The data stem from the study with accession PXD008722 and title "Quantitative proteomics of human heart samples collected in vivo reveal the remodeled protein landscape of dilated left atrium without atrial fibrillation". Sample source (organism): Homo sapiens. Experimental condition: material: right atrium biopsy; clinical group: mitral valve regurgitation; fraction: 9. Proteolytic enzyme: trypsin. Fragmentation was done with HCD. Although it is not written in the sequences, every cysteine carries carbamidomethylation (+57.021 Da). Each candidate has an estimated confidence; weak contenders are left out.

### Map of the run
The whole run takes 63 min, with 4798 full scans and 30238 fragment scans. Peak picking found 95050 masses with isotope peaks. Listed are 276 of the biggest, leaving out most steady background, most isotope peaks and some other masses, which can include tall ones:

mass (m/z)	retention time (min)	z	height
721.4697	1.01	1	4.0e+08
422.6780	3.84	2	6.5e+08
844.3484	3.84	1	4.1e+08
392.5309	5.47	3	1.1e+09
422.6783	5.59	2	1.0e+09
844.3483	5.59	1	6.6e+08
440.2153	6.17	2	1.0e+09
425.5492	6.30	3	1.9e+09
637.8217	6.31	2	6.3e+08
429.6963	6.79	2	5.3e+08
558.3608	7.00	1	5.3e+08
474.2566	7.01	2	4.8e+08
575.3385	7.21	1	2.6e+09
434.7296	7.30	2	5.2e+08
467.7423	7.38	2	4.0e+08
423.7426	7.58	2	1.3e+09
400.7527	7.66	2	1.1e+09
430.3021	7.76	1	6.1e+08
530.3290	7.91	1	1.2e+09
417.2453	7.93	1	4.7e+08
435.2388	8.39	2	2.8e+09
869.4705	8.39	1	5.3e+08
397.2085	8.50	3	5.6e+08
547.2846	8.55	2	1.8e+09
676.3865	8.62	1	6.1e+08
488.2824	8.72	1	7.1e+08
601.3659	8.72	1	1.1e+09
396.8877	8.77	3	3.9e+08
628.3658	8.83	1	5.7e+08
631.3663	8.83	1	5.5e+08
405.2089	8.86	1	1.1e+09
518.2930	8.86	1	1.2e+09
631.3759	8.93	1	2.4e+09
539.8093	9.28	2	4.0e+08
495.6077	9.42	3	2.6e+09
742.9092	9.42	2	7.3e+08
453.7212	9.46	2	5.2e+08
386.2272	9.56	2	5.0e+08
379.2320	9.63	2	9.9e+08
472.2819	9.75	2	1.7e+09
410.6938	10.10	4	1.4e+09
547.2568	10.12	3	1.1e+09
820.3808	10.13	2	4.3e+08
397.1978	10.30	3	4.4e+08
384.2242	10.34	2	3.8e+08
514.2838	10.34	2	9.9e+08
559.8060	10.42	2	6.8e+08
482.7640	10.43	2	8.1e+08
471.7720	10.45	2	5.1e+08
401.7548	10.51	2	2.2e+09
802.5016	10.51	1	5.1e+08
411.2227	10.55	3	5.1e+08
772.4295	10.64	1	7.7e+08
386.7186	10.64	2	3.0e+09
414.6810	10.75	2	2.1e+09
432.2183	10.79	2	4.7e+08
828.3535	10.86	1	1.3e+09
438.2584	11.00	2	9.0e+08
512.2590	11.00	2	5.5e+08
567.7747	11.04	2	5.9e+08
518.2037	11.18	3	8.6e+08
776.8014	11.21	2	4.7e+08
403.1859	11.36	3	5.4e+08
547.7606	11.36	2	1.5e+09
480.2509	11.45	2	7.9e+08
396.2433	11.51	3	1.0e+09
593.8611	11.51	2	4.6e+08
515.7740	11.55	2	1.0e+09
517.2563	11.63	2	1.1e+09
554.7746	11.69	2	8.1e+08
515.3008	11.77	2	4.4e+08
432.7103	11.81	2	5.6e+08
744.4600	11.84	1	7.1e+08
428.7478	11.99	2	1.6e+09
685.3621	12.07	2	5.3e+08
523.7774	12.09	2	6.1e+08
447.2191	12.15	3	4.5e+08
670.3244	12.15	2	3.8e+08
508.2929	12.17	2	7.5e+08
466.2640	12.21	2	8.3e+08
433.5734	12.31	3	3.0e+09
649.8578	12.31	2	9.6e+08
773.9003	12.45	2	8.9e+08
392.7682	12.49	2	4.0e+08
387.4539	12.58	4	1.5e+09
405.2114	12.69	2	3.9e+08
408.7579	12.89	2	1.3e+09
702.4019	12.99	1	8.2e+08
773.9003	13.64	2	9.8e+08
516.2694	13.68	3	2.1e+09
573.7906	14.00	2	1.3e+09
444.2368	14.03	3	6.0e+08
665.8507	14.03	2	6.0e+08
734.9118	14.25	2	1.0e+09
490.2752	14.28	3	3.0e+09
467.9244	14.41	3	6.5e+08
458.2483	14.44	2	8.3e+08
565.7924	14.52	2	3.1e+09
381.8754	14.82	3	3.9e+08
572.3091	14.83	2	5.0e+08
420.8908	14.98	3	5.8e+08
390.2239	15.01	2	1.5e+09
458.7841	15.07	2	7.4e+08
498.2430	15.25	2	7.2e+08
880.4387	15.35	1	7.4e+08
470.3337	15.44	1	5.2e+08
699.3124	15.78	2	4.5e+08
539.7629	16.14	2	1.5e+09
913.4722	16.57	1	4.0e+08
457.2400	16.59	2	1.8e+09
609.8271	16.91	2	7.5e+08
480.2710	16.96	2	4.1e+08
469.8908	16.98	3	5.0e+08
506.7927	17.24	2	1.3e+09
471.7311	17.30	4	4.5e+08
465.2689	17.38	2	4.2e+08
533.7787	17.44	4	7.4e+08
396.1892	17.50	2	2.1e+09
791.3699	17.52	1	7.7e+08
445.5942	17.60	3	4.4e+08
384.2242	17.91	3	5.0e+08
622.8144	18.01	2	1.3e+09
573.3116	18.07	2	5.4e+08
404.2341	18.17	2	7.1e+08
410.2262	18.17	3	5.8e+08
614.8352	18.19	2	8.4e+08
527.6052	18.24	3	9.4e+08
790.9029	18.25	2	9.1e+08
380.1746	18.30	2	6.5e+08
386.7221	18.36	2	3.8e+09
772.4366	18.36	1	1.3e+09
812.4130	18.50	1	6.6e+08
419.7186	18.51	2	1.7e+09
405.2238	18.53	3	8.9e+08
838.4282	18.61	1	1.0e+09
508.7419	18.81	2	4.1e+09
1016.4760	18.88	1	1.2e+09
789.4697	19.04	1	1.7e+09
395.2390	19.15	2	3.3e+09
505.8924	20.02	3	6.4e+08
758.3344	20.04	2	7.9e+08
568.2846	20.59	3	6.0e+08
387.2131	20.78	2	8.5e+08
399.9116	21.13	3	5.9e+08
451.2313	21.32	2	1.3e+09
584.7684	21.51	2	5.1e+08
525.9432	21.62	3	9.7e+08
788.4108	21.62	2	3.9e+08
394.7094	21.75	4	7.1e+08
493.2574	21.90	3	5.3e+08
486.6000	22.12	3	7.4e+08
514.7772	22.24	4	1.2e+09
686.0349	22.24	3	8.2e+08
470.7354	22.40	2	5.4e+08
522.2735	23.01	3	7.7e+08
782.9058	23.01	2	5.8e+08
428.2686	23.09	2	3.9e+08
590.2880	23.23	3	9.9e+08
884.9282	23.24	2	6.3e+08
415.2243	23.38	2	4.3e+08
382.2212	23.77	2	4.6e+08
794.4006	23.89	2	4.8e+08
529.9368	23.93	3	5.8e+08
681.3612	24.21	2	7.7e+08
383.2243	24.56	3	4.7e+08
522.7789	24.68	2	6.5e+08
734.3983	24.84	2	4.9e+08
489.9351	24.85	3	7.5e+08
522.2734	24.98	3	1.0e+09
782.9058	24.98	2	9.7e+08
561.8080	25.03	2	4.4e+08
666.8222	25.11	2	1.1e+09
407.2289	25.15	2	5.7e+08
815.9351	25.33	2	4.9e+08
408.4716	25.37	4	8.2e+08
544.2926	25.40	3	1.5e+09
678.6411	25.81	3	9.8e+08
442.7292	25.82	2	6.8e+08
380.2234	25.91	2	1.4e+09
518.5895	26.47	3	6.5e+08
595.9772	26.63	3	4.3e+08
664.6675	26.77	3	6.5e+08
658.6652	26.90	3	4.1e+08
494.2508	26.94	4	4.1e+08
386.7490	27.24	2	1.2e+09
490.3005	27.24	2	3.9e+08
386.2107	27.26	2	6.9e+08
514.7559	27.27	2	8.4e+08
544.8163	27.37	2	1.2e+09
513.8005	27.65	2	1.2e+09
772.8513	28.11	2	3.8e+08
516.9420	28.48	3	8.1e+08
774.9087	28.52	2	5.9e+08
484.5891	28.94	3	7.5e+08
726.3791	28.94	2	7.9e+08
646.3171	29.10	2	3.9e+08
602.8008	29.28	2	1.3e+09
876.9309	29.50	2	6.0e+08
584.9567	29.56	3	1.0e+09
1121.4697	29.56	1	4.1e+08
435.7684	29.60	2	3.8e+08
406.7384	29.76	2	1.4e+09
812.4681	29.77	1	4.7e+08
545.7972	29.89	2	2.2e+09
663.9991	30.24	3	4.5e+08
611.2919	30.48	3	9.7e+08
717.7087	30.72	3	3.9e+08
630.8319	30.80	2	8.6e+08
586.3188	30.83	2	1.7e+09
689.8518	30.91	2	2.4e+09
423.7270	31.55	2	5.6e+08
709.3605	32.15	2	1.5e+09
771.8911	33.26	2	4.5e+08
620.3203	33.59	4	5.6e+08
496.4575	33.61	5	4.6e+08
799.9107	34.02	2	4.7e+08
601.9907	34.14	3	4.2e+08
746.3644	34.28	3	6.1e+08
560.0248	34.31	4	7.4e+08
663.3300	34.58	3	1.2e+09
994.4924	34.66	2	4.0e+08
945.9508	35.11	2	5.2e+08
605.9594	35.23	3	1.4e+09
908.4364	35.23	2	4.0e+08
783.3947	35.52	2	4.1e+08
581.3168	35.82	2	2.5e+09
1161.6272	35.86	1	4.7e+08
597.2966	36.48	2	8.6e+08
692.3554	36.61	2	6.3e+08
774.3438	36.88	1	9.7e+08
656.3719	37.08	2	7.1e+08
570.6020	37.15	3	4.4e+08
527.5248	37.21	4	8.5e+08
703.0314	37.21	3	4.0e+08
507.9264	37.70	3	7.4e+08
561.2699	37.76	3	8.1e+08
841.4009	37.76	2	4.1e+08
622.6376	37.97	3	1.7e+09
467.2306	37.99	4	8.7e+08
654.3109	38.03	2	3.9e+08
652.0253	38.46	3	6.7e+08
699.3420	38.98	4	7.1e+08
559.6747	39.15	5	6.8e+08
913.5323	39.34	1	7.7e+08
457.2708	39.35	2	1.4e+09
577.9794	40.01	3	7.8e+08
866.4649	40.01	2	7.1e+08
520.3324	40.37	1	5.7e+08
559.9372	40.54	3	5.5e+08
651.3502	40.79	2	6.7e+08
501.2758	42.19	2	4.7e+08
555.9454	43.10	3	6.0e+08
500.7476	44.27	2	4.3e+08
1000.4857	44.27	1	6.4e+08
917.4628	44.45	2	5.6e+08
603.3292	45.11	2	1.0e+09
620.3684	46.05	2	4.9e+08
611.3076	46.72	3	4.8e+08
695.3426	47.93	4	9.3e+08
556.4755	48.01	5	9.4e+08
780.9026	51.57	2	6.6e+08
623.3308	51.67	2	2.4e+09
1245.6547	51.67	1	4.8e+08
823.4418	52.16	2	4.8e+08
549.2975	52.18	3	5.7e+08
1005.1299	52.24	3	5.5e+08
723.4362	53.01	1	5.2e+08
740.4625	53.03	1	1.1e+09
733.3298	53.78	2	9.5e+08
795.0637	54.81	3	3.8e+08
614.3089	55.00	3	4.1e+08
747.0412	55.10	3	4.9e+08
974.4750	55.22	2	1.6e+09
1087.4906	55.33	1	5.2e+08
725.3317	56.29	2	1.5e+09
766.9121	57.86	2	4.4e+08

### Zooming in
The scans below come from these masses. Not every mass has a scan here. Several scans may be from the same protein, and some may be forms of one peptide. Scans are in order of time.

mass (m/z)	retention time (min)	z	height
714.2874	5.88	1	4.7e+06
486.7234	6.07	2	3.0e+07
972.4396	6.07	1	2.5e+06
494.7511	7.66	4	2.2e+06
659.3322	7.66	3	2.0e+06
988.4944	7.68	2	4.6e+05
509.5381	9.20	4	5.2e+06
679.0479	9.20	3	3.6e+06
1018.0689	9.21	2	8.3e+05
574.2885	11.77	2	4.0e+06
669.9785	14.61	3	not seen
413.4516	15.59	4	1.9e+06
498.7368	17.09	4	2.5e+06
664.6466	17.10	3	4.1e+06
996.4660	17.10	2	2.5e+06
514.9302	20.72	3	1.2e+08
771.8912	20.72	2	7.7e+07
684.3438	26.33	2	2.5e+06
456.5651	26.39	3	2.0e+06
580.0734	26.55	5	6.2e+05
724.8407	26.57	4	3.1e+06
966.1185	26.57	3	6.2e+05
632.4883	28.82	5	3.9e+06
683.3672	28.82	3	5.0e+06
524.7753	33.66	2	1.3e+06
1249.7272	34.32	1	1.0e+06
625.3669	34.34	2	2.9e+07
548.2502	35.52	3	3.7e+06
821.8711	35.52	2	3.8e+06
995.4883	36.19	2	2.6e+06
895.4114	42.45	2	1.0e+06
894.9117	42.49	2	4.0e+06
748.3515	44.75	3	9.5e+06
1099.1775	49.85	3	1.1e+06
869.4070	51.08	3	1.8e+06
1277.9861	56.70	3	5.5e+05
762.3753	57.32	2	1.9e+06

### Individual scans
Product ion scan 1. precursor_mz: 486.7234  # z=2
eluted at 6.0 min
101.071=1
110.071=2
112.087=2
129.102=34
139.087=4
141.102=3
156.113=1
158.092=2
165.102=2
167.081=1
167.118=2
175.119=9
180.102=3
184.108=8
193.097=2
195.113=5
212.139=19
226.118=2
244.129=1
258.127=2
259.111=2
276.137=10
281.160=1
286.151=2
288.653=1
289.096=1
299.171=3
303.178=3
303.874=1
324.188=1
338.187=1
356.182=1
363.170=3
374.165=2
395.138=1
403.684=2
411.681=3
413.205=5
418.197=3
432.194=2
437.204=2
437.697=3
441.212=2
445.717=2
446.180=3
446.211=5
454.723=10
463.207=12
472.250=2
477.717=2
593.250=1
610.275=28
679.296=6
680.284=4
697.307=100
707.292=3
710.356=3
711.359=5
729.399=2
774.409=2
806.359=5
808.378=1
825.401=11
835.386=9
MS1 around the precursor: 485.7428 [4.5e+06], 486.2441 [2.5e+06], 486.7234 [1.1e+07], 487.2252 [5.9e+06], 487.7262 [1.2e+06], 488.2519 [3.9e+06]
Hits: {"M(+15.99)KSFCQR": 0.99}
From: Glucose-6-phosphate isomerase (GPI, P06744)
Fragment ions: imm. Q = 101.071, imm. R-NH3 = 112.087, y1-NH3+ = 158.092, y1+ = 175.119, b2-CH4SO+ = 212.139, b2-H2O+ = 258.127, b2-NH3+ = 259.111, b2+ = 276.137, y2-NH3+ = 286.151, internal CQ = 289.096, b3-CH4SO+ = 299.171, y2+ = 303.178, b3+ = 363.170, internal SFC = 395.138, y6++ = 413.205, y3-NH3+ = 446.180, precursor-CH4SO++ = 454.723, y3+ = 463.207, precursor-H2O++ = 477.717, y4-NH3+ = 593.250, y4+ = 610.275, y5-H2O+ = 679.296, y5-NH3+ = 680.284, y5+ = 697.307, y6-NH3+ = 808.378, y6+ = 825.401

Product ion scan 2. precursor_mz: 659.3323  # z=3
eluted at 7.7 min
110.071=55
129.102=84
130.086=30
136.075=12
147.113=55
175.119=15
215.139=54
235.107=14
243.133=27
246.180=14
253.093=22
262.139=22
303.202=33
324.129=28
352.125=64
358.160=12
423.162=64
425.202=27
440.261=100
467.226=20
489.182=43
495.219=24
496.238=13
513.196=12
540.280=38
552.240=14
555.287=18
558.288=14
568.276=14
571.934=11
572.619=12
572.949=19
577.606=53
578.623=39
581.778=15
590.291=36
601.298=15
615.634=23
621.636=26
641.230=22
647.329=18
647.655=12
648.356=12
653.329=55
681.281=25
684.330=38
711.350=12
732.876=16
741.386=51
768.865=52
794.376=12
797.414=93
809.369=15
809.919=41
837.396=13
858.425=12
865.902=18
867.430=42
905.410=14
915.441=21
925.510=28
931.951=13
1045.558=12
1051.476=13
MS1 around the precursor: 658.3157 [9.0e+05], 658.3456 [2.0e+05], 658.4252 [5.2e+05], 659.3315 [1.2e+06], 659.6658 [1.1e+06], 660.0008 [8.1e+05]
Hits: {"LEDHGEKNQKLEDHGVK": 0.99}
From: Ecto-ADP-ribosyltransferase 3 (ART3, Q13508)
Fragment ions: imm. H = 110.071, y1-H2O+ = 129.102, y1-NH3+ = 130.086, y1+ = 147.113, a2+ = 215.139, b2+ = 243.133, y2+ = 246.180, internal DH = 253.093, y3+ = 303.202, internal HGE = 324.129, b3+ = 358.160, y4+ = 440.261, a4+ = 467.226, b4+ = 495.219, y14+++ = 540.280, b5+ = 552.240, y5+ = 555.287, y15+++ = 578.623, b10-NH3++ = 581.778, b10++ = 590.291, y16+++ = 621.636, y11++ = 648.356, precursor-H2O+++ = 653.329, b6+ = 681.281, y6+ = 684.330, b12++ = 711.350, y13-NH3++ = 732.876, y13++ = 741.386, b13++ = 768.865, y7+ = 797.414, y14++ = 809.919, b14++ = 837.396, y15-H2O++ = 858.425, b15++ = 865.902, y15++ = 867.430, b8-H2O+ = 905.410, b16++ = 915.441, y8+ = 925.510, y16++ = 931.951, b9+ = 1051.476

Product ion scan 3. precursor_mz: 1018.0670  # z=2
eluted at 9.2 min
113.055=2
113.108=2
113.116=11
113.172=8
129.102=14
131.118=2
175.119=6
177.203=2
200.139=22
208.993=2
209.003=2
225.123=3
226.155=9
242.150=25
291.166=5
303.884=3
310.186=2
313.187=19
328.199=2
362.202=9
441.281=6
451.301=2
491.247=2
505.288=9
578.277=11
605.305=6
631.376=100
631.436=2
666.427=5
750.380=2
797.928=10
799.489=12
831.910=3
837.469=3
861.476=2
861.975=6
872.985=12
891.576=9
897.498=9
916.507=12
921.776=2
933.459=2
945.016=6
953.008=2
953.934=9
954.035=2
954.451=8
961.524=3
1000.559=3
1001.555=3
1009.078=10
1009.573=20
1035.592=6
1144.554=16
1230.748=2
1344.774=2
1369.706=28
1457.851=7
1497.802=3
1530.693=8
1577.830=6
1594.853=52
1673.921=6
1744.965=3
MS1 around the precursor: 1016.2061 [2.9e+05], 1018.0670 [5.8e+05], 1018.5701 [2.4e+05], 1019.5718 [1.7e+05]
Hits: {"IQAKPKPKPNQNLSEASGK": 0.99}
From: Synaptopodin (SYNPO, Q8N3V7)
Fragment ions: y1-H2O+ = 129.102, internal AK = 200.139, b2-NH3+ = 225.123, internal KP = 226.155, b2+ = 242.150, y3+ = 291.166, b3+ = 313.187, internal QAK = 328.199, y4+ = 362.202, b4+ = 441.281, internal KPKP = 451.301, y5+ = 491.247, y6+ = 578.277, b6+ = 666.427, y15++ = 797.928, b15++ = 837.469, y16++ = 861.975, b16++ = 872.985, b8+ = 891.576, y17++ = 897.498, b17++ = 916.507, y9+ = 933.459, b18++ = 945.016, y18-NH3++ = 953.008, y18++ = 961.524, y11+ = 1144.554, b11+ = 1230.748, b12+ = 1344.774, y13+ = 1369.706, b13+ = 1457.851, y14+ = 1497.802, y15-NH3+ = 1577.830, y15+ = 1594.853, b15+ = 1673.921, b16+ = 1744.965

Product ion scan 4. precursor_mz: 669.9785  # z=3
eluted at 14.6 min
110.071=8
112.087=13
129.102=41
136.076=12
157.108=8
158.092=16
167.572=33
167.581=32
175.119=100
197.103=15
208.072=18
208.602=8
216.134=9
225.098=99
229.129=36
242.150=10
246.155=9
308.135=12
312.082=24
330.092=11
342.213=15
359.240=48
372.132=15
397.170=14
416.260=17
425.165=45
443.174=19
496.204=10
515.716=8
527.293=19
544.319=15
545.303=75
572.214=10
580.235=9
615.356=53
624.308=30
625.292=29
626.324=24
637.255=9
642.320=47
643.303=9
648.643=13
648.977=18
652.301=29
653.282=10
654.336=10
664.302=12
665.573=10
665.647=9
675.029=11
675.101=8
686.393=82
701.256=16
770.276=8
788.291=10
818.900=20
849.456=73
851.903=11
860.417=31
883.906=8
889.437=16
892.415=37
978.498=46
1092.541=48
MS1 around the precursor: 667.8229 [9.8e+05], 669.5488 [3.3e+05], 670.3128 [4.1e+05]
Hits: {"SHM(+15.99)AEESKNEYAAQLQR": 0.99}
From: Cdc42-interacting protein 4 (TRIP10, Q15642)
Fragment ions: imm. H = 110.071, imm. R-NH3 = 112.087, imm. Y = 136.076, y1-H2O+ = 157.108, y1-NH3+ = 158.092, y1+ = 175.119, a2+ = 197.103, internal SK = 216.134, b2+ = 225.098, internal QL = 242.150, b3-CH4SO+ = 308.135, b3+ = 372.132, y3+ = 416.260, b4+ = 443.174, b9++ = 515.716, y4-NH3+ = 527.293, y4+ = 544.319, b5+ = 572.214, b10++ = 580.235, y5+ = 615.356, b6-CH4SO+ = 637.255, precursor-CH4SO+++ = 648.643, precursor-CH4SO+++ isotope = 648.977, y11++ = 654.336, precursor-NH3+++ = 664.302, y6+ = 686.393, b6+ = 701.256, b7-H2O+ = 770.276, b7+ = 788.291, y14++ = 818.900, y7+ = 849.456, y15-CH4SO++ = 860.417, y15-NH3++ = 883.906, y15++ = 892.415, y8+ = 978.498, y9+ = 1092.541

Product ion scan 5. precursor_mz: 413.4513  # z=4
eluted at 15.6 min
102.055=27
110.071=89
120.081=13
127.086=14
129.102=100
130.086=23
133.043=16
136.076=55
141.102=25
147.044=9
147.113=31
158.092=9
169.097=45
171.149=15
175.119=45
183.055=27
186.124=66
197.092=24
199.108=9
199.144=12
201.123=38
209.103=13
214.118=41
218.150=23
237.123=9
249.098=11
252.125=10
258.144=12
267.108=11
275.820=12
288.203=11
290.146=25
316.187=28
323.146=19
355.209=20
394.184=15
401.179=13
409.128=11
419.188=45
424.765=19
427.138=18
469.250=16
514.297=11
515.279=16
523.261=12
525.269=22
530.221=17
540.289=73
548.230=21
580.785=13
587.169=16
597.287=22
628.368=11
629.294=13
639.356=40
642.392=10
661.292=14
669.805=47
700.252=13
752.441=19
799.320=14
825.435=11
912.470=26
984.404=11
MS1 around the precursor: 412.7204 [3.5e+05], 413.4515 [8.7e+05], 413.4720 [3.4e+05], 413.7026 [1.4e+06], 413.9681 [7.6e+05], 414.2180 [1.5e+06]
Hits: {"VNVCEHCLVANHAK": 0.99}
From: Zinc finger protein-like 1 (ZFPL1, O95159)
Fragment ions: imm. E = 102.055, imm. H = 110.071, y1-H2O+ = 129.102, y1-NH3+ = 130.086, imm. C(cam) = 133.043, y1+ = 147.113, a2+ = 186.124, b2-NH3+ = 197.092, y2-NH3+ = 201.123, internal HA = 209.103, b2+ = 214.118, y2+ = 218.150, internal EH-H2O = 249.098, internal EH = 267.108, internal ANH = 323.146, y3+ = 355.209, internal ANHA = 394.184, internal CEH-H2O = 409.128, internal CEH = 427.138, y4+ = 469.250, y5-NH3+ = 523.261, y9++ = 525.269, y5+ = 540.289, y10-H2O++ = 580.785, internal CEHC = 587.169, y6+ = 639.356, y11-NH3++ = 661.292, y11++ = 669.805, y7+ = 752.441, y8+ = 912.470

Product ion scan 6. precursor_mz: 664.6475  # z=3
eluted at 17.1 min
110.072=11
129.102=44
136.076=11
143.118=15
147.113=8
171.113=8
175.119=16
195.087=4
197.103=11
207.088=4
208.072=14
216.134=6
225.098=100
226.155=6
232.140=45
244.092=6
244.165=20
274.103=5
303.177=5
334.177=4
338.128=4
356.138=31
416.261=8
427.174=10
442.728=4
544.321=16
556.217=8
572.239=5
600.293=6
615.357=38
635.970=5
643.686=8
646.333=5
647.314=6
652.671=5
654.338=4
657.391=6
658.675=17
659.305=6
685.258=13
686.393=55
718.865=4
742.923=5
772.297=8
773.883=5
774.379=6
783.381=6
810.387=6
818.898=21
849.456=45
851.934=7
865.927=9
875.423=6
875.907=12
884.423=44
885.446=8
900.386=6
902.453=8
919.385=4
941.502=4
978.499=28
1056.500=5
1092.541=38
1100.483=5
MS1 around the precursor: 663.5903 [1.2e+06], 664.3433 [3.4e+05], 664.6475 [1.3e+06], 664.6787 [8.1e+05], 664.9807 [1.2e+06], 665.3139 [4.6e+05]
Against scan 4, the neutral mass is about 15.99 Da lighter. Recurring here: that scan's y4+, y5+, y6+, y7+, y8+, y9+, y11++ and y14++. Moved by the same mass: scan 4's b3+ to 356.138, b4+ to 427.174, b5+ to 556.217, b6+ to 685.258, b7+ to 772.297.
Hits: {"SHMAEESKNEYAAQLQR": 0.99}
From: Cdc42-interacting protein 4 (TRIP10, Q15642)
Fragment ions: imm. H = 110.072, imm. Y = 136.076, y1+ = 175.119, a2+ = 197.103, b2-H2O+ = 207.088, internal SK = 216.134, b2+ = 225.098, internal NE = 244.092, y2+ = 303.177, b3-H2O+ = 338.128, b3+ = 356.138, y3+ = 416.261, b4+ = 427.174, y4+ = 544.321, b5+ = 556.217, b10++ = 572.239, y5+ = 615.357, y11++ = 654.338, b6+ = 685.258, y6+ = 686.393, y12++ = 718.865, b7+ = 772.297, y13-H2O++ = 774.379, y13++ = 783.381, y14-NH3++ = 810.387, y14++ = 818.898, y7+ = 849.456, y15-NH3++ = 875.907, y15++ = 884.423, b8+ = 900.386, y8+ = 978.499, y9+ = 1092.541

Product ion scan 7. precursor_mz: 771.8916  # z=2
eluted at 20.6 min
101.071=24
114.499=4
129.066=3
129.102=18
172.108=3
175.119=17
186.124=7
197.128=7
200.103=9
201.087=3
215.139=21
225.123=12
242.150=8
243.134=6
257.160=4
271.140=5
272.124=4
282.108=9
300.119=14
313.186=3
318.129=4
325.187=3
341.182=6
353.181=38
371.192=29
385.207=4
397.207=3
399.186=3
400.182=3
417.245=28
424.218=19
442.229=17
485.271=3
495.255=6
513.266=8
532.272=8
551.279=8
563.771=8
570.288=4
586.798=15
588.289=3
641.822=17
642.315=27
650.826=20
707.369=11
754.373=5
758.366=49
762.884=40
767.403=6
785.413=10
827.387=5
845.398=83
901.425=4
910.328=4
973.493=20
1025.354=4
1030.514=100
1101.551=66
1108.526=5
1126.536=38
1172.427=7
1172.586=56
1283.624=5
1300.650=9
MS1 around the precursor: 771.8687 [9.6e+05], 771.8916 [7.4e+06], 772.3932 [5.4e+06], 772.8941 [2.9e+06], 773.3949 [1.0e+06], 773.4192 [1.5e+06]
Hits: {"ELQAAGKSPEDLER": 0.99}
From: Glucose-6-phosphate isomerase (GPI, P06744)
Fragment ions: imm. Q = 101.071, internal AG = 129.066, internal QA-CO = 172.108, y1+ = 175.119, internal GK = 186.124, internal QA = 200.103, a2+ = 215.139, b2-H2O+ = 225.123, internal LQ = 242.150, b2+ = 243.134, internal AGK = 257.160, internal QAA = 271.140, internal LQA = 313.186, b7-NH3++ = 341.182, b3-H2O+ = 353.181, b3+ = 371.192, y3+ = 417.245, b4-H2O+ = 424.218, b4+ = 442.229, a5+ = 485.271, b5-H2O+ = 495.255, b5+ = 513.266, y4+ = 532.272, y10++ = 551.279, b11++ = 563.771, b6+ = 570.288, y11++ = 586.798, y12-H2O++ = 641.822, y12-NH3++ = 642.315, y12++ = 650.826, y13++ = 707.369, y6+ = 758.366, precursor-H2O++ = 762.884, b8-H2O+ = 767.403, b8+ = 785.413, y7-H2O+ = 827.387, y7+ = 845.398, y8+ = 973.493, y9+ = 1030.514, y10+ = 1101.551, b11-H2O+ = 1108.526, b11+ = 1126.536, y11+ = 1172.586, y12-NH3+ = 1283.624, y12+ = 1300.650

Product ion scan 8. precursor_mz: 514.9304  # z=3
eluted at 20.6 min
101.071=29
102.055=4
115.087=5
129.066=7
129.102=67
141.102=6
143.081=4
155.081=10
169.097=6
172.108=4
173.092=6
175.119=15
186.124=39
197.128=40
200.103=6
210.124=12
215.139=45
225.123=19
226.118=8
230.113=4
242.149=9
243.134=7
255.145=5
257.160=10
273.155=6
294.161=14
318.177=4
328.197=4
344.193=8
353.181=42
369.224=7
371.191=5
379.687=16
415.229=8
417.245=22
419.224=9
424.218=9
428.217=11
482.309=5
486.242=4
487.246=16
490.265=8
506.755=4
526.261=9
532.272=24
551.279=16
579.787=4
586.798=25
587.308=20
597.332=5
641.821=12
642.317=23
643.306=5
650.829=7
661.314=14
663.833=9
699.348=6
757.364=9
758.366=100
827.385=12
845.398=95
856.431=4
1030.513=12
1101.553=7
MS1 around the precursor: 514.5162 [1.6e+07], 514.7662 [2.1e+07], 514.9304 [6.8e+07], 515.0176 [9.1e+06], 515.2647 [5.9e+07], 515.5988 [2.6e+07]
Same neutral mass as scan 7, at another charge and at about the same time. Recurring here: that scan's y4+, y6+, y7+, y9+, y10+, y10++, y11++ and y12++.
Hits: {"ELQAAGKSPEDLER": 0.99}
From: Glucose-6-phosphate isomerase (GPI, P06744)
Fragment ions: imm. Q = 101.071, a1+ = 102.055, internal AA-CO = 115.087, internal AG = 129.066, internal AA = 143.081, internal QA-CO = 172.108, y1+ = 175.119, internal GK = 186.124, internal QA = 200.103, a2+ = 215.139, b2-H2O+ = 225.123, internal LQ = 242.149, b2+ = 243.134, internal GKS-H2O = 255.145, internal AGK = 257.160, internal GKS = 273.155, internal AAGK = 328.197, internal AGKS = 344.193, b3-H2O+ = 353.181, b3+ = 371.191, y6++ = 379.687, y3+ = 417.245, b4-H2O+ = 424.218, y8++ = 487.246, y9-H2O++ = 506.755, y4+ = 532.272, y10++ = 551.279, y11++ = 586.798, y12-H2O++ = 641.821, y12-NH3++ = 642.317, y5-H2O+ = 643.306, y12++ = 650.829, y5+ = 661.314, y6+ = 758.366, y7-H2O+ = 827.385, y7+ = 845.398, y9+ = 1030.513, y10+ = 1101.553
Another precursor seems to contribute: TAVCDIPPR [z=2] - b2+ = 173.092, y3+ = 369.224, y4+ = 482.309, y5+ = 597.332, y6+ = 757.364, y7+ = 856.431

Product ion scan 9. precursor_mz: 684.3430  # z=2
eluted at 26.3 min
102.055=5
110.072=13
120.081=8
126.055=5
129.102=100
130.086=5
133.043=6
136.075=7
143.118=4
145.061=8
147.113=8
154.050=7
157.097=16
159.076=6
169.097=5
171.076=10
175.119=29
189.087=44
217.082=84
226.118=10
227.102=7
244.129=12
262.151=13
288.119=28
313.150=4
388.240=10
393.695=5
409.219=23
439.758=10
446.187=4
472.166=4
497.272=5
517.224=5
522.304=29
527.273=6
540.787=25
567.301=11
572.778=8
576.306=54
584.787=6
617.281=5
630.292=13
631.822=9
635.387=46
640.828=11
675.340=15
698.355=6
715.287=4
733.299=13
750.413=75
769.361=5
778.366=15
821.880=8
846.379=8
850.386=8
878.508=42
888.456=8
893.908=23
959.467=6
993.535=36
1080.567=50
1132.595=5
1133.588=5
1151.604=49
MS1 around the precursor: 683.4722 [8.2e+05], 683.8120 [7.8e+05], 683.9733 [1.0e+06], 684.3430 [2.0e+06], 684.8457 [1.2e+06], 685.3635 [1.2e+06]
Hits: {"SEASDKDILFSR": 0.99}
From: Isoform 6 of Titin (TTN, Q8WZ42-6)
Fragment ions: imm. E = 102.055, imm. F = 120.081, internal AS = 159.076, y1+ = 175.119, a2+ = 189.087, b2+ = 217.082, internal DK = 244.129, y2+ = 262.151, b3+ = 288.119, y3+ = 409.219, y7++ = 439.758, internal SDKD = 446.187, b5-H2O+ = 472.166, y8++ = 497.272, y4+ = 522.304, y9++ = 540.787, y10-H2O++ = 567.301, y10++ = 576.306, y11-H2O++ = 631.822, y5+ = 635.387, y11++ = 640.828, precursor-H2O++ = 675.340, b7-H2O+ = 715.287, b7+ = 733.299, y6+ = 750.413, b8+ = 846.379, y7+ = 878.508, b9+ = 959.467, y8+ = 993.535, y9+ = 1080.567, y10-H2O+ = 1133.588, y10+ = 1151.604

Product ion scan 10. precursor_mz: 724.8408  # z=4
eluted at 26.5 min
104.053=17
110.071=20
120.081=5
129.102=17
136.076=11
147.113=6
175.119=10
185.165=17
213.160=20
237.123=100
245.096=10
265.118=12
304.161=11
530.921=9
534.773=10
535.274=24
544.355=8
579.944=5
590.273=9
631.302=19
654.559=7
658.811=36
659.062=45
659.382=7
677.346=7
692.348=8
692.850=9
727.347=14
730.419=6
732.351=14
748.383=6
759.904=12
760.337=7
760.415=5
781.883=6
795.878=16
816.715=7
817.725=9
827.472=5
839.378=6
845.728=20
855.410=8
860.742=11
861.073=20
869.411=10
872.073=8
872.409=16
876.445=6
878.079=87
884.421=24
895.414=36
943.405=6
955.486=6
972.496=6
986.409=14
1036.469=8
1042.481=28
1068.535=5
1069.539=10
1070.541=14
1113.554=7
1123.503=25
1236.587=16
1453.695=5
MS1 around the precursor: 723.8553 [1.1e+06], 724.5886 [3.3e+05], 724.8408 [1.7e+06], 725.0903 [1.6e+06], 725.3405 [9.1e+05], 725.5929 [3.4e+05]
Hits: {"TYPSKIEREDGTPNEHFYTPTEER": 0.99}
From: Isoform 6 of Titin (TTN, Q8WZ42-6)
Fragment ions: imm. H = 110.071, imm. F = 120.081, imm. Y = 136.076, y1+ = 175.119, a2+ = 237.123, b2+ = 265.118, y2+ = 304.161, y9++ = 590.273, y5+ = 631.302, y22++++ = 658.811, y22++++ isotope = 659.062, y6+ = 732.351, y12++ = 760.337, y20+++ = 816.715, y14++ = 839.378, y21+++ = 845.728, y22+++ = 878.079, y7+ = 895.414, y8+ = 1042.481

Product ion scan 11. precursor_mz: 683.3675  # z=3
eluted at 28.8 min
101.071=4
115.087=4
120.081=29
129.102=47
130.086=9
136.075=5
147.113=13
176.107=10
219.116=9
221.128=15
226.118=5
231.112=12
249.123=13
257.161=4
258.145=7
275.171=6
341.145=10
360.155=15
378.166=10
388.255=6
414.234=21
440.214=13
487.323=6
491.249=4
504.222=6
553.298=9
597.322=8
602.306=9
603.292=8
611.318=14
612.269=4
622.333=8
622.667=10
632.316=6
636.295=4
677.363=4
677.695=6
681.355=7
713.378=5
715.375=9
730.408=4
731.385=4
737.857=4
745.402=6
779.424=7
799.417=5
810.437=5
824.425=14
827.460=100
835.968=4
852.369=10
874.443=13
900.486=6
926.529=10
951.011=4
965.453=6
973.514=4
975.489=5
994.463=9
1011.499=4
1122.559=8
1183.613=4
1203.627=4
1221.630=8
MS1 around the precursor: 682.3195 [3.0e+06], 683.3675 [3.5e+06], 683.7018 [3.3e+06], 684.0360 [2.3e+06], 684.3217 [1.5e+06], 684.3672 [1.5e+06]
Hits: {"FTELKGTGCKVPQDVLQK": 0.99}
From: Selenide, water dikinase 1 (SEPHS1, P49903)
Fragment ions: imm. Q = 101.071, imm. F = 120.081, y1-H2O+ = 129.102, y1-NH3+ = 130.086, y1+ = 147.113, a2+ = 221.128, internal PQ = 226.118, b2-H2O+ = 231.112, b2+ = 249.123, y2-H2O+ = 257.161, y2-NH3+ = 258.145, y2+ = 275.171, internal PQD = 341.145, b3-H2O+ = 360.155, b3+ = 378.166, y3+ = 388.255, y7++ = 414.234, internal VPQD = 440.214, y4+ = 487.323, b4+ = 491.249, internal PQDVL = 553.298, b11++ = 611.318, precursor-H2O+++ = 677.363, precursor-NH3+++ = 677.695, internal PQDVLQ = 681.355, y6-NH3+ = 713.378, y13++ = 715.375, y6+ = 730.408, y14++ = 779.424, y7-NH3+ = 810.437, y7+ = 827.460, y15++ = 835.968, y16++ = 900.486, y8+ = 926.529, y17++ = 951.011, b9+ = 994.463, b10+ = 1122.559, b11-H2O+ = 1203.627, b11+ = 1221.630

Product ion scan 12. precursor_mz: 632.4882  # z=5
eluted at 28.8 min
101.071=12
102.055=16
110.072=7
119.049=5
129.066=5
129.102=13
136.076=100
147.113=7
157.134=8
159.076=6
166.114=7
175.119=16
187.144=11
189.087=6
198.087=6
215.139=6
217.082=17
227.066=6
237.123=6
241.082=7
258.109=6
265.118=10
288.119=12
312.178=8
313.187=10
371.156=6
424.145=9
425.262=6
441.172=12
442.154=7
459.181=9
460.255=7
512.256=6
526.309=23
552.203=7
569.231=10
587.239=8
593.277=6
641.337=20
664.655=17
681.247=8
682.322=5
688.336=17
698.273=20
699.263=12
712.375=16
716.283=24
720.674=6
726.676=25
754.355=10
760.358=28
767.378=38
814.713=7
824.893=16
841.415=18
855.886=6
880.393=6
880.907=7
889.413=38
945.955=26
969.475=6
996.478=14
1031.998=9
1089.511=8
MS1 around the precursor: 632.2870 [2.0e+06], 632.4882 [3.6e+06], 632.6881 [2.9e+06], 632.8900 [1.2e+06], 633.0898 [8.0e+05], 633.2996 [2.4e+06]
Hits: {"QDGGTQEYTDATLEDHRGDVQEADTLHR as its M+1 isotope": 0.99}
From: Isoform 6 of Titin (TTN, Q8WZ42-6)
Fragment ions: a1+ = 101.071, imm. E = 102.055, imm. H = 110.072, imm. Y = 136.076, internal GT = 159.076, y1+ = 175.119, internal TL-CO = 187.144, internal TD-CO = 189.087, internal TL = 215.139, internal TD = 217.082, b2-NH3+ = 227.066, internal YT-CO = 237.123, internal QE = 258.109, internal YT = 265.118, internal TDA = 288.119, y2+ = 312.178, y3+ = 425.262, b5-H2O+ = 441.172, b5-NH3+ = 442.154, b5+ = 459.181, y4+ = 526.309, b6-H2O+ = 569.231, b6+ = 587.239, y15+++ = 593.277, y5+ = 641.337, y17+++ = 664.655, y18+++ = 688.336, b7-H2O+ = 698.273, b7-NH3+ = 699.263, y6+ = 712.375, b7+ = 716.283, y19+++ = 726.676, y20+++ = 760.358, y13++ = 767.378, y21+++ = 814.713, y14++ = 824.893, y7+ = 841.415, y15-NH3++ = 880.907, y15++ = 889.413, y16++ = 945.955, y8+ = 969.475, y17++ = 996.478, y18++ = 1031.998, y19++ = 1089.511

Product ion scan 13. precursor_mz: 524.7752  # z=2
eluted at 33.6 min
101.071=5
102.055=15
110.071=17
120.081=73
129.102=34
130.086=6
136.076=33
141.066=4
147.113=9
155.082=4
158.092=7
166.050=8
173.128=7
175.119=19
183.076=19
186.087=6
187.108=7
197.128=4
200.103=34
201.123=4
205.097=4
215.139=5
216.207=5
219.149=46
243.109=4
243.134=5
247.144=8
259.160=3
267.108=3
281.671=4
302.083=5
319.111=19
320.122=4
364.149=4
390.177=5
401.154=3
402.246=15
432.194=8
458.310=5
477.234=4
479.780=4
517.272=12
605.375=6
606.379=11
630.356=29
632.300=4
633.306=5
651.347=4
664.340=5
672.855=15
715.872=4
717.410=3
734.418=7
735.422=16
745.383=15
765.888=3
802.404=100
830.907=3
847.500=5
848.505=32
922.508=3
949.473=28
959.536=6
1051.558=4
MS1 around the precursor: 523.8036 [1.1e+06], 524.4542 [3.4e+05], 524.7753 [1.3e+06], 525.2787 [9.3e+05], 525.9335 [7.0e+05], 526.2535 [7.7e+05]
Hits: {"VFGDLDQVR": 0.99}
From: Olfactomedin-like protein 2A (OLFML2A, Q68BL7)
Fragment ions: imm. Q = 101.071, imm. F = 120.081, y1-NH3+ = 158.092, y1+ = 175.119, internal FG = 205.097, a2+ = 219.149, b2+ = 247.144, internal FGD = 320.122, y3+ = 402.246, y4+ = 517.272, y5+ = 630.356, y6+ = 745.383, y7+ = 802.404, y8+ = 949.473

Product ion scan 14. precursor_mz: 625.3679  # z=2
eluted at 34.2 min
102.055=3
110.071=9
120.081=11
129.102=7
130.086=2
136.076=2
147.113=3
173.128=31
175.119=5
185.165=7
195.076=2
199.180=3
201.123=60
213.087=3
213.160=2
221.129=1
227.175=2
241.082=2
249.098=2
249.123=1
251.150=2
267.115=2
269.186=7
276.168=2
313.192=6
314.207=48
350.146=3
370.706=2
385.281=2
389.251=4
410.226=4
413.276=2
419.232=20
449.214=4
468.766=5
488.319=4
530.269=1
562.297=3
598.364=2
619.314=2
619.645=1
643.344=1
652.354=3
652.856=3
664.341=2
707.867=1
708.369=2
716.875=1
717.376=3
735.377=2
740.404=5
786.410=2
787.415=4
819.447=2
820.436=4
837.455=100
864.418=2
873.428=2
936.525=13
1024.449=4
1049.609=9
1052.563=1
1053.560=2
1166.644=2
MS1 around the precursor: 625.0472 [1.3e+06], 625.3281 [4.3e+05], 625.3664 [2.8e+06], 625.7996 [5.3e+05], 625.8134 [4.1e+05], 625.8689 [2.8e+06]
Hits: {"SLLVPDHVITR": 0.99}
From: Adenylate kinase 4, mitochondrial (AK4, P27144)
Fragment ions: imm. H = 110.071, a2+ = 173.128, y1+ = 175.119, internal LV-CO = 185.165, internal LL-CO = 199.180, b2+ = 201.123, internal PD = 213.087, internal LV = 213.160, internal LL = 227.175, y2+ = 276.168, y5++ = 313.192, b3+ = 314.207, internal PDH = 350.146, y6++ = 370.706, a4+ = 385.281, y3+ = 389.251, y7-H2O++ = 410.226, b4+ = 413.276, y7++ = 419.232, internal VPDH = 449.214, y8++ = 468.766, y4+ = 488.319, internal PDHVI = 562.297, y6+ = 740.404, y7-H2O+ = 819.447, y7-NH3+ = 820.436, y7+ = 837.455, y8+ = 936.525, y9+ = 1049.609

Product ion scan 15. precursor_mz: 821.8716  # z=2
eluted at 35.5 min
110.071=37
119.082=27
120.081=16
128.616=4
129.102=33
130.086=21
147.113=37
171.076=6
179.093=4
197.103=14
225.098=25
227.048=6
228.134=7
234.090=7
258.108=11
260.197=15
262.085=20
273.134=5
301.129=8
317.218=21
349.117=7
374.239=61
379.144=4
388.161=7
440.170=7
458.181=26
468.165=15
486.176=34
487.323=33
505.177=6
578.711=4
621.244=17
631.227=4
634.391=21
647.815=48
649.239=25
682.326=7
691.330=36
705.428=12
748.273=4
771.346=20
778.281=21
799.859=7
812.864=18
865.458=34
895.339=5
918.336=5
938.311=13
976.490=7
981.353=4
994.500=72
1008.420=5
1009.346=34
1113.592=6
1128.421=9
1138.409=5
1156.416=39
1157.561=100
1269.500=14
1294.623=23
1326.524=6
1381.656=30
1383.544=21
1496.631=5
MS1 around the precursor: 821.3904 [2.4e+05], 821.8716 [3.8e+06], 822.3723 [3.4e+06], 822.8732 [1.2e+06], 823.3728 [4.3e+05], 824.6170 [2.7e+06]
Hits: {"TCSHYECAFLGGLK": 0.99}
From: Ecto-ADP-ribosyltransferase 3 (ART3, Q13508)
Fragment ions: imm. H = 110.071, imm. F = 120.081, y1-H2O+ = 129.102, y1-NH3+ = 130.086, y1+ = 147.113, internal SH-CO = 197.103, internal SH = 225.098, internal LGG = 228.134, a2+ = 234.090, y2+ = 260.197, b2+ = 262.085, internal HY-CO = 273.134, internal HY = 301.129, y3+ = 317.218, b3+ = 349.117, y4+ = 374.239, internal CAF = 379.144, internal SHY = 388.161, a4+ = 458.181, b4-H2O+ = 468.165, b4+ = 486.176, y5+ = 487.323, b8++ = 505.177, b9++ = 578.711, a5+ = 621.244, b5-H2O+ = 631.227, y6+ = 634.391, y11++ = 647.815, b5+ = 649.239, y12-H2O++ = 682.326, y12++ = 691.330, y7+ = 705.428, y13++ = 771.346, b6+ = 778.281, precursor-H2O++ = 812.864, y8+ = 865.458, b7+ = 938.311, y9-H2O+ = 976.490, a8+ = 981.353, y9+ = 994.500, b8+ = 1009.346, a9+ = 1128.421, b9-H2O+ = 1138.409, b9+ = 1156.416, y10+ = 1157.561, b10+ = 1269.500, y11+ = 1294.623, b11+ = 1326.524, y12+ = 1381.656, b12+ = 1383.544, b13+ = 1496.631

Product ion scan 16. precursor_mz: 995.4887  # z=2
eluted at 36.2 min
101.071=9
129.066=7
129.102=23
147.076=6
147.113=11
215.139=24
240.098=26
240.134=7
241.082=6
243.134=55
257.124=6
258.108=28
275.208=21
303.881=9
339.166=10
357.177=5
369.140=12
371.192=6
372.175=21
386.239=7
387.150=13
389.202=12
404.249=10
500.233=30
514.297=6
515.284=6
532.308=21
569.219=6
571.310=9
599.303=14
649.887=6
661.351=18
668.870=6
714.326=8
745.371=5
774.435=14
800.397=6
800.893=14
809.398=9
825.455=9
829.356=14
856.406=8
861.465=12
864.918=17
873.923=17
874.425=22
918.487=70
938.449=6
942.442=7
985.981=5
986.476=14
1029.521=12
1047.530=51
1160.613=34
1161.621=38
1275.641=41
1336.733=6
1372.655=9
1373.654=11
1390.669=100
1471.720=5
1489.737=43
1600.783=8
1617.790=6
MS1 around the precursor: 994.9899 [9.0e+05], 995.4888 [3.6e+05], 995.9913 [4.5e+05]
Hits: {"LEQQTDDLEGSLEQEKK": 0.99}
From: Myosin-13 (MYH13, Q9UKX3)
Fragment ions: imm. Q = 101.071, y1-H2O+ = 129.102, y1+ = 147.113, a2+ = 215.139, internal EQ-H2O = 240.098, b2+ = 243.134, internal QQ = 257.124, internal EQ = 258.108, y2+ = 275.208, internal EQE-H2O = 369.140, b3+ = 371.192, y3-H2O+ = 386.239, internal EQE = 387.150, y3+ = 404.249, internal LEQE = 500.233, y4-H2O+ = 514.297, y4-NH3+ = 515.284, y4+ = 532.308, y5+ = 661.351, y6+ = 774.435, y7+ = 861.465, y15++ = 874.425, y8+ = 918.487, precursor-H2O++ = 986.476, y9-H2O+ = 1029.521, y9+ = 1047.530, y10+ = 1160.613, y10+ isotope = 1161.621, y11+ = 1275.641, y12-H2O+ = 1372.655, y12-NH3+ = 1373.654, y12+ = 1390.669

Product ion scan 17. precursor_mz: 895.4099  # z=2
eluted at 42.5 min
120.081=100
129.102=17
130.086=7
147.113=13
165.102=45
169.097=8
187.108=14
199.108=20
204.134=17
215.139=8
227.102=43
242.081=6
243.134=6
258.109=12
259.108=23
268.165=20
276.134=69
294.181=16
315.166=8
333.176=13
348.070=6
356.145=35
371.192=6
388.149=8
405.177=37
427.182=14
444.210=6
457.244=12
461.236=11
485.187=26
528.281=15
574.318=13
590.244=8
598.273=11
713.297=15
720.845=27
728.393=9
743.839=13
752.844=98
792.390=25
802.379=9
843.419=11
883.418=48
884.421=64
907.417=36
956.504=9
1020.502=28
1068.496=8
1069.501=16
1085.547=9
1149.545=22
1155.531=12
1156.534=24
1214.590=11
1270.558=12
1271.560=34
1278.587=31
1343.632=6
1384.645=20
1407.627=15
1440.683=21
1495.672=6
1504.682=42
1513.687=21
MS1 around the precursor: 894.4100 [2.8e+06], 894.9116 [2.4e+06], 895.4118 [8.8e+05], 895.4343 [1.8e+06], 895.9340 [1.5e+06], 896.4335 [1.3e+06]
Hits: {"FQELDSGQPEEAYFK as its M+2 isotope": 0.99}
From: Isoform 6 of Titin (TTN, Q8WZ42-6)
Fragment ions: imm. F = 120.081, y1-H2O+ = 129.102, y1-NH3+ = 130.086, y1+ = 147.113, b2-NH3+ = 259.108, b2+ = 276.134, y2+ = 294.181, internal PEE = 356.145, internal QEL = 371.192, b3-NH3+ = 388.149, b3+ = 405.177, internal PEEA = 427.182, y3+ = 457.244, y4+ = 528.281, internal PEEAY = 590.244, y7+ = 883.418, y7+ isotope = 884.421, y9+ = 1068.496, y9+ isotope = 1069.501, y10+ = 1155.531, y10+ isotope = 1156.534, y11+ = 1270.558, y11+ isotope = 1271.560

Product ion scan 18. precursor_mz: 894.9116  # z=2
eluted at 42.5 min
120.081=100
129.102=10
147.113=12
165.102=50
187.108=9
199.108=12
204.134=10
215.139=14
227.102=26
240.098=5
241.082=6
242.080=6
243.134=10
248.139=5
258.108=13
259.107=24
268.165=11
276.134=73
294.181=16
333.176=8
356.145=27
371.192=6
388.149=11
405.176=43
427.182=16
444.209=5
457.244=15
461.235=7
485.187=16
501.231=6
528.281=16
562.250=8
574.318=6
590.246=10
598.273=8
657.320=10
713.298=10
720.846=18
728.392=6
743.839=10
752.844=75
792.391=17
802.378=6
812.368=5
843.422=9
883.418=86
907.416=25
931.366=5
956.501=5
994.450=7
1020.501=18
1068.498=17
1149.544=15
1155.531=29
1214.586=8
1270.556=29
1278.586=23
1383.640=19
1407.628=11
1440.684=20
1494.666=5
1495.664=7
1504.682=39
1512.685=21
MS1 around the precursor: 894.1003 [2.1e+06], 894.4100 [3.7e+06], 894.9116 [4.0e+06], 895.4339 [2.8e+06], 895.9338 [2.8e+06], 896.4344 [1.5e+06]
Hits: {"FQELDSGQPEEAYFK as its M+1 isotope": 0.99}
From: Isoform 6 of Titin (TTN, Q8WZ42-6)
Fragment ions: imm. F = 120.081, y1-H2O+ = 129.102, y1+ = 147.113, internal PE-CO = 199.108, internal EL-CO = 215.139, internal PE = 227.102, internal QE-H2O = 240.098, internal EL = 243.134, a2+ = 248.139, internal QE = 258.108, b2-NH3+ = 259.107, b2+ = 276.134, y2+ = 294.181, internal PEE = 356.145, internal QEL = 371.192, b3-NH3+ = 388.149, b3+ = 405.176, internal PEEA = 427.182, y3+ = 457.244, b4-NH3+ = 501.231, y4+ = 528.281, internal PEEAY = 590.246, y5+ = 657.320, y14-NH3++ = 812.368, y7+ = 883.418, y8-NH3+ = 994.450, y9+ = 1068.498, y10+ = 1155.531, y11+ = 1270.556, y12+ = 1383.640, y13-NH3+ = 1495.664, y13+ = 1512.685

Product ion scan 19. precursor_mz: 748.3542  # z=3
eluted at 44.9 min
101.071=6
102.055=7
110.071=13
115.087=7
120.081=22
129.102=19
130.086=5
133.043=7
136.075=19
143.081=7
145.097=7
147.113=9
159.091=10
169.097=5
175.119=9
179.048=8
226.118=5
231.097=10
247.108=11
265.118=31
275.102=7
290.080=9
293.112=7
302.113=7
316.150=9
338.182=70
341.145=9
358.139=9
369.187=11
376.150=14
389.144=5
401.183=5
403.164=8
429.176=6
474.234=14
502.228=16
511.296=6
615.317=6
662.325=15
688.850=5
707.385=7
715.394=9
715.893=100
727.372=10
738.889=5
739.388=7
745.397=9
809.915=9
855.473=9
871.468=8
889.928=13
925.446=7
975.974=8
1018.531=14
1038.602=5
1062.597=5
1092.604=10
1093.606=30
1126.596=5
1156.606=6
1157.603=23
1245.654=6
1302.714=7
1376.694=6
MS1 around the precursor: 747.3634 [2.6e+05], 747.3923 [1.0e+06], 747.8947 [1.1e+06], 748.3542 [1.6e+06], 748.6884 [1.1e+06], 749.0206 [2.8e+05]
Hits: {"EYTACELMNIYKTDNHLK": 0.99}
From: Phenylalanine--tRNA ligase beta subunit (FARSB, Q9NSD9)
Fragment ions: a1+ = 102.055, imm. H = 110.071, y1-H2O+ = 129.102, y1-NH3+ = 130.086, imm. C(cam) = 133.043, imm. Y = 136.075, y1+ = 147.113, a2+ = 265.118, b2-H2O+ = 275.102, b2+ = 293.112, b3-H2O+ = 376.150, internal CEL = 403.164, y4+ = 511.296, y11++ = 688.850, y6+ = 727.372, y12++ = 745.397, y13++ = 809.915, y7+ = 855.473, y14++ = 889.928, y15++ = 925.446, y16++ = 975.974, y8+ = 1018.531, y10+ = 1245.654, y11+ = 1376.694

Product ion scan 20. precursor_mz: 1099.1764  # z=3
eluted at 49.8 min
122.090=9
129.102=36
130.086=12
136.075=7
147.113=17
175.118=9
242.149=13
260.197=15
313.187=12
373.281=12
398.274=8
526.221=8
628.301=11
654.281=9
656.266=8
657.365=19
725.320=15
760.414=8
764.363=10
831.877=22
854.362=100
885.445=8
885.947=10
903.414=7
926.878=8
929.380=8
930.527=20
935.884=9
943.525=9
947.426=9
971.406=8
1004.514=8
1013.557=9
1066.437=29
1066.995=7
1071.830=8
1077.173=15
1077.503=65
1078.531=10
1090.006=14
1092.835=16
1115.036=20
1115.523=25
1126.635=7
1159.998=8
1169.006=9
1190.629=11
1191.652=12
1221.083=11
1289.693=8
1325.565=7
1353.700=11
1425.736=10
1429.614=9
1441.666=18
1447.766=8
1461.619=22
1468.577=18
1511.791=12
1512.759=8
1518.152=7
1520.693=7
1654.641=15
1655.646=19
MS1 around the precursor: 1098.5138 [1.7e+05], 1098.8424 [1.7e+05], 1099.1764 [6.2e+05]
Hits: {"(-17.03)-QREEQAEPDGTEVADKAGYLM(+15.99)GLNSAEM(+15.99)LK": 0.60}
From: Myosin-13 (MYH13, Q9UKX3), if the peptide is right
Fragment ions: y2-NH3++ = 122.090, y1-H2O+ = 129.102, y1-NH3+ = 130.086, imm. Y = 136.075, y1+ = 147.113, y2+ = 260.197, b4+ = 526.221, b5+ = 654.281, b6+ = 725.320, b7+ = 854.362, b9+ = 1066.437, y21++ = 1115.523, y13-NH3+ = 1441.666

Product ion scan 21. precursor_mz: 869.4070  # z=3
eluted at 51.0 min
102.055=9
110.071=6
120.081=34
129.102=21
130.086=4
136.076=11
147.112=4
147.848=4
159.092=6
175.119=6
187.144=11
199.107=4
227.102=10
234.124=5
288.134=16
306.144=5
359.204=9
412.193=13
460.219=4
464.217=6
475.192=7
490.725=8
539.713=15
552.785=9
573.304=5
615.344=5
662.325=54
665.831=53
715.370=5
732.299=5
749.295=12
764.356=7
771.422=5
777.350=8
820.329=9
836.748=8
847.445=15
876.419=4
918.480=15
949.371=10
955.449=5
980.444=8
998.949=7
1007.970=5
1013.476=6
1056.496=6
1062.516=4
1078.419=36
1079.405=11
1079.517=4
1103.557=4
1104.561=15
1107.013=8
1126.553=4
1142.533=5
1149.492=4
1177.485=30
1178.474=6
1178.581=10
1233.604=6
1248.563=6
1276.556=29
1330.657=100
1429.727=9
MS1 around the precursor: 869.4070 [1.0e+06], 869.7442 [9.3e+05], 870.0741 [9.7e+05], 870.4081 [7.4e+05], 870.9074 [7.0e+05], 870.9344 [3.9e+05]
Hits: {"DRAS(+79.97)PAAAEEVVPEWASCLKSPR": 0.90}
From: Synaptopodin (SYNPO, Q8N3V7)
Fragment ions: imm. E = 102.055, imm. W = 159.092, y1+ = 175.119, internal PE-CO = 199.107, internal PE = 227.102, y3+ = 359.204, b4-H3PO4+ = 412.193, b9++ = 475.192, b10-H3PO4++ = 490.725, b10++ = 539.713, y9++ = 552.785, y11++ = 665.831, y12++ = 715.370, b7+ = 749.295, b8+ = 820.329, precursor-H3PO4+++ = 836.748, y7+ = 847.445, y8+ = 918.480, b9+ = 949.371, b10-H3PO4+ = 980.444, b10+ = 1078.419, b11-H3PO4+ = 1079.517, y9+ = 1104.561, a11+ = 1149.492, b11+ = 1177.485, b12-H3PO4+ = 1178.581, y10+ = 1233.604, a12+ = 1248.563, b12+ = 1276.556, y11+ = 1330.657, y12+ = 1429.727

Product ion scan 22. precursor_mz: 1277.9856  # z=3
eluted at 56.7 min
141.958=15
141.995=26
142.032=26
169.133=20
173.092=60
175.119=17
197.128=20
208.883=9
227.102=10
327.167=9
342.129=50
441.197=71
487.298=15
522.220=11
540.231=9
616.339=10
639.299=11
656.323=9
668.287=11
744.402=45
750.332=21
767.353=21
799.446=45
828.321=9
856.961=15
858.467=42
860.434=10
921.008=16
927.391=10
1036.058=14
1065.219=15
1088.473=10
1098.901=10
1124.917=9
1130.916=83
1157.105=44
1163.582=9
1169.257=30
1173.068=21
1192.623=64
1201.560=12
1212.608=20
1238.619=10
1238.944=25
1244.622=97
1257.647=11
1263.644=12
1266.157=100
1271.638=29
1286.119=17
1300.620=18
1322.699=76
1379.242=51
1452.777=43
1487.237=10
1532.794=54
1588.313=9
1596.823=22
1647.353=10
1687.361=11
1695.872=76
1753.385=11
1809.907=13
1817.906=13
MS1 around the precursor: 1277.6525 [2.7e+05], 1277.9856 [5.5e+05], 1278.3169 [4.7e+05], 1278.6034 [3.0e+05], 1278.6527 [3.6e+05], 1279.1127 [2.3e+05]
Hits: {"VPEDPTQCFLLFANQTEKDIILREDLEELQAR as its M+1 isotope": 0.99}
From: NADH-cytochrome b5 reductase 1 (CYB5R1, Q9UHQ9)
Fragment ions: a2+ = 169.133, y1+ = 175.119, b2+ = 197.128, internal PE = 227.102, internal PTQ = 327.167, internal PED = 342.129, b4+ = 441.197, y4+ = 487.298, internal PEDPT = 540.231, y5+ = 616.339, b6+ = 639.299, internal PEDPTQ = 668.287, b7-NH3+ = 750.332, b7+ = 767.353, y13++ = 799.446, y14++ = 856.961, y7+ = 858.467, y15++ = 921.008, b8+ = 927.391, y17++ = 1036.058, y19++ = 1157.105, y29+++ = 1169.257, y20++ = 1192.623, y31+++ = 1244.622, y21-NH3++ = 1257.647, y21++ = 1266.157, precursor-H2O+++ = 1271.638, b11+ = 1300.620, y22++ = 1322.699, y23++ = 1379.242, y24++ = 1452.777, b25++ = 1487.237, y25++ = 1532.794, y26-NH3++ = 1588.313, y26++ = 1596.823, y27++ = 1647.353, y28-NH3++ = 1687.361, y28++ = 1695.872, y29++ = 1753.385, y30++ = 1817.906

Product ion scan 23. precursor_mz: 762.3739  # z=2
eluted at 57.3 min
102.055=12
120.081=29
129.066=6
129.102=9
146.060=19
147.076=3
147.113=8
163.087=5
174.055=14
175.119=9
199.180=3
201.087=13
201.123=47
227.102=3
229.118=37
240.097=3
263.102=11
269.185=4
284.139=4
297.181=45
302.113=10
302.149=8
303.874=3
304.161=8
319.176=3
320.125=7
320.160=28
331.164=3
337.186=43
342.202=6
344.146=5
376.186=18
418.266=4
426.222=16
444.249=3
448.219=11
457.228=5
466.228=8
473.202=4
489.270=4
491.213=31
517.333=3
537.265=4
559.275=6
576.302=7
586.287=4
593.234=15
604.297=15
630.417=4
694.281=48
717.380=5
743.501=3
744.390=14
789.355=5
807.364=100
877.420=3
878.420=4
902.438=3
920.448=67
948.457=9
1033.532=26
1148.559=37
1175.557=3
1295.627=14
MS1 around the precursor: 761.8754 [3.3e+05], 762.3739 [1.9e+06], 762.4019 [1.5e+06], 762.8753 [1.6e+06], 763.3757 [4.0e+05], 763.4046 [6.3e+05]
Hits: {"DLFDLILTCEER": 0.99}
From: RNA polymerase II subunit A C-terminal domain phosphatase SSU72 (SSU72, Q9NP77)
Fragment ions: imm. E = 102.055, imm. F = 120.081, y1+ = 175.119, a2+ = 201.123, b2+ = 229.118, internal FD = 263.102, y2+ = 304.161, internal DLI = 342.202, b3+ = 376.186, b4-H2O+ = 473.202, internal LFDL = 489.270, b4+ = 491.213, a5+ = 576.302, b5-H2O+ = 586.287, y4+ = 593.234, b5+ = 604.297, y5+ = 694.281, b6+ = 717.380, y6-H2O+ = 789.355, y6+ = 807.364, y7-H2O+ = 902.438, y7+ = 920.448, y8+ = 1033.532, y9+ = 1148.559, y10+ = 1295.627

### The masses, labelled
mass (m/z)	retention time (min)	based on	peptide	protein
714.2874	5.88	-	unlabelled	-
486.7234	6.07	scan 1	M(+15.99)KSFCQR	GPI
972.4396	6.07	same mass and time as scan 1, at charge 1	M(+15.99)KSFCQR	GPI
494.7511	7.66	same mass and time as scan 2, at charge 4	LEDHGEKNQKLEDHGVK	ART3
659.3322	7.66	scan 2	LEDHGEKNQKLEDHGVK	ART3
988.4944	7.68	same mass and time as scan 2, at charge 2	LEDHGEKNQKLEDHGVK	ART3
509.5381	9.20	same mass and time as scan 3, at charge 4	IQAKPKPKPNQNLSEASGK	SYNPO
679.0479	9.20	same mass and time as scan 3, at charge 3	IQAKPKPKPNQNLSEASGK	SYNPO
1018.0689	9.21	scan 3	IQAKPKPKPNQNLSEASGK	SYNPO
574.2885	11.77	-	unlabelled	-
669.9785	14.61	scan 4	SHM(+15.99)AEESKNEYAAQLQR	TRIP10
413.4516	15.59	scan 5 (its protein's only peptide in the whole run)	VNVCEHCLVANHAK	ZFPL1 (rests on one peptide)
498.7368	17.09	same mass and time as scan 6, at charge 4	SHMAEESKNEYAAQLQR	TRIP10
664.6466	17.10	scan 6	SHMAEESKNEYAAQLQR	TRIP10
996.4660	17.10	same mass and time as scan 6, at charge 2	SHMAEESKNEYAAQLQR	TRIP10
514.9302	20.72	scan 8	ELQAAGKSPEDLER	GPI
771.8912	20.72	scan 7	ELQAAGKSPEDLER	GPI
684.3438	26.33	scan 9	SEASDKDILFSR	TTN
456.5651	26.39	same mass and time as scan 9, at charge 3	SEASDKDILFSR	TTN
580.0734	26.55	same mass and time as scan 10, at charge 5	TYPSKIEREDGTPNEHFYTPTEER	TTN
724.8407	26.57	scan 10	TYPSKIEREDGTPNEHFYTPTEER	TTN
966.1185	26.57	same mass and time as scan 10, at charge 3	TYPSKIEREDGTPNEHFYTPTEER	TTN
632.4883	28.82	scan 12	QDGGTQEYTDATLEDHRGDVQEADTLHR as its M+1 isotope	TTN
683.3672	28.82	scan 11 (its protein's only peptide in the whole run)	FTELKGTGCKVPQDVLQK	SEPHS1 (rests on one peptide)
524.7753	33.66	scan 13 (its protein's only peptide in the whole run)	VFGDLDQVR	OLFML2A (rests on one peptide)
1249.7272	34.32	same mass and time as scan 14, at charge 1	SLLVPDHVITR	AK4
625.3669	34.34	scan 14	SLLVPDHVITR	AK4
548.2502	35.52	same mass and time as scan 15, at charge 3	TCSHYECAFLGGLK	ART3
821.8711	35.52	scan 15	TCSHYECAFLGGLK	ART3
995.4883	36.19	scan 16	LEQQTDDLEGSLEQEKK	MYH13
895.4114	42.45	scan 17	FQELDSGQPEEAYFK as its M+2 isotope	TTN
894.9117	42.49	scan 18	FQELDSGQPEEAYFK as its M+1 isotope	TTN
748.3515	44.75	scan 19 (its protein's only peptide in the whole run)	EYTACELMNIYKTDNHLK	FARSB (rests on one peptide)
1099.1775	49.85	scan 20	(-17.03)-QREEQAEPDGTEVADKAGYLM(+15.99)GLNSAEM(+15.99)LK (uncertain)	MYH13, if the peptide is right
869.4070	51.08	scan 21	DRAS(+79.97)PAAAEEVVPEWASCLKSPR	SYNPO
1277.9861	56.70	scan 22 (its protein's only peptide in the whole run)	VPEDPTQCFLLFANQTEKDIILREDLEELQAR as its M+1 isotope	CYB5R1 (rests on one peptide)
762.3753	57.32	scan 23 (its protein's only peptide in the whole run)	DLFDLILTCEER	SSU72 (rests on one peptide)

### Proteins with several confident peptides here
- Scans 1, 7 and 8: 2 peptides of Glucose-6-phosphate isomerase (GPI, P06744). These scans cover residues 129-135 and 448-461 of its 558 residues.
- Scans 2 and 15: 2 peptides of Ecto-ADP-ribosyltransferase 3 (ART3, Q13508). These scans cover residues 250-263 and 299-315 of its 389 residues.
- Scans 3 and 21: 2 peptides of Synaptopodin (SYNPO, Q8N3V7). These scans cover residues 682-723 of its 929 residues.
- Scans 9, 10, 12, 17 and 18: 4 peptides of Isoform 6 of Titin (TTN, Q8WZ42-6). These scans cover residues 3734-3745, 4590-4604, 4797-4824 and 5132-5155 of its 5604 residues.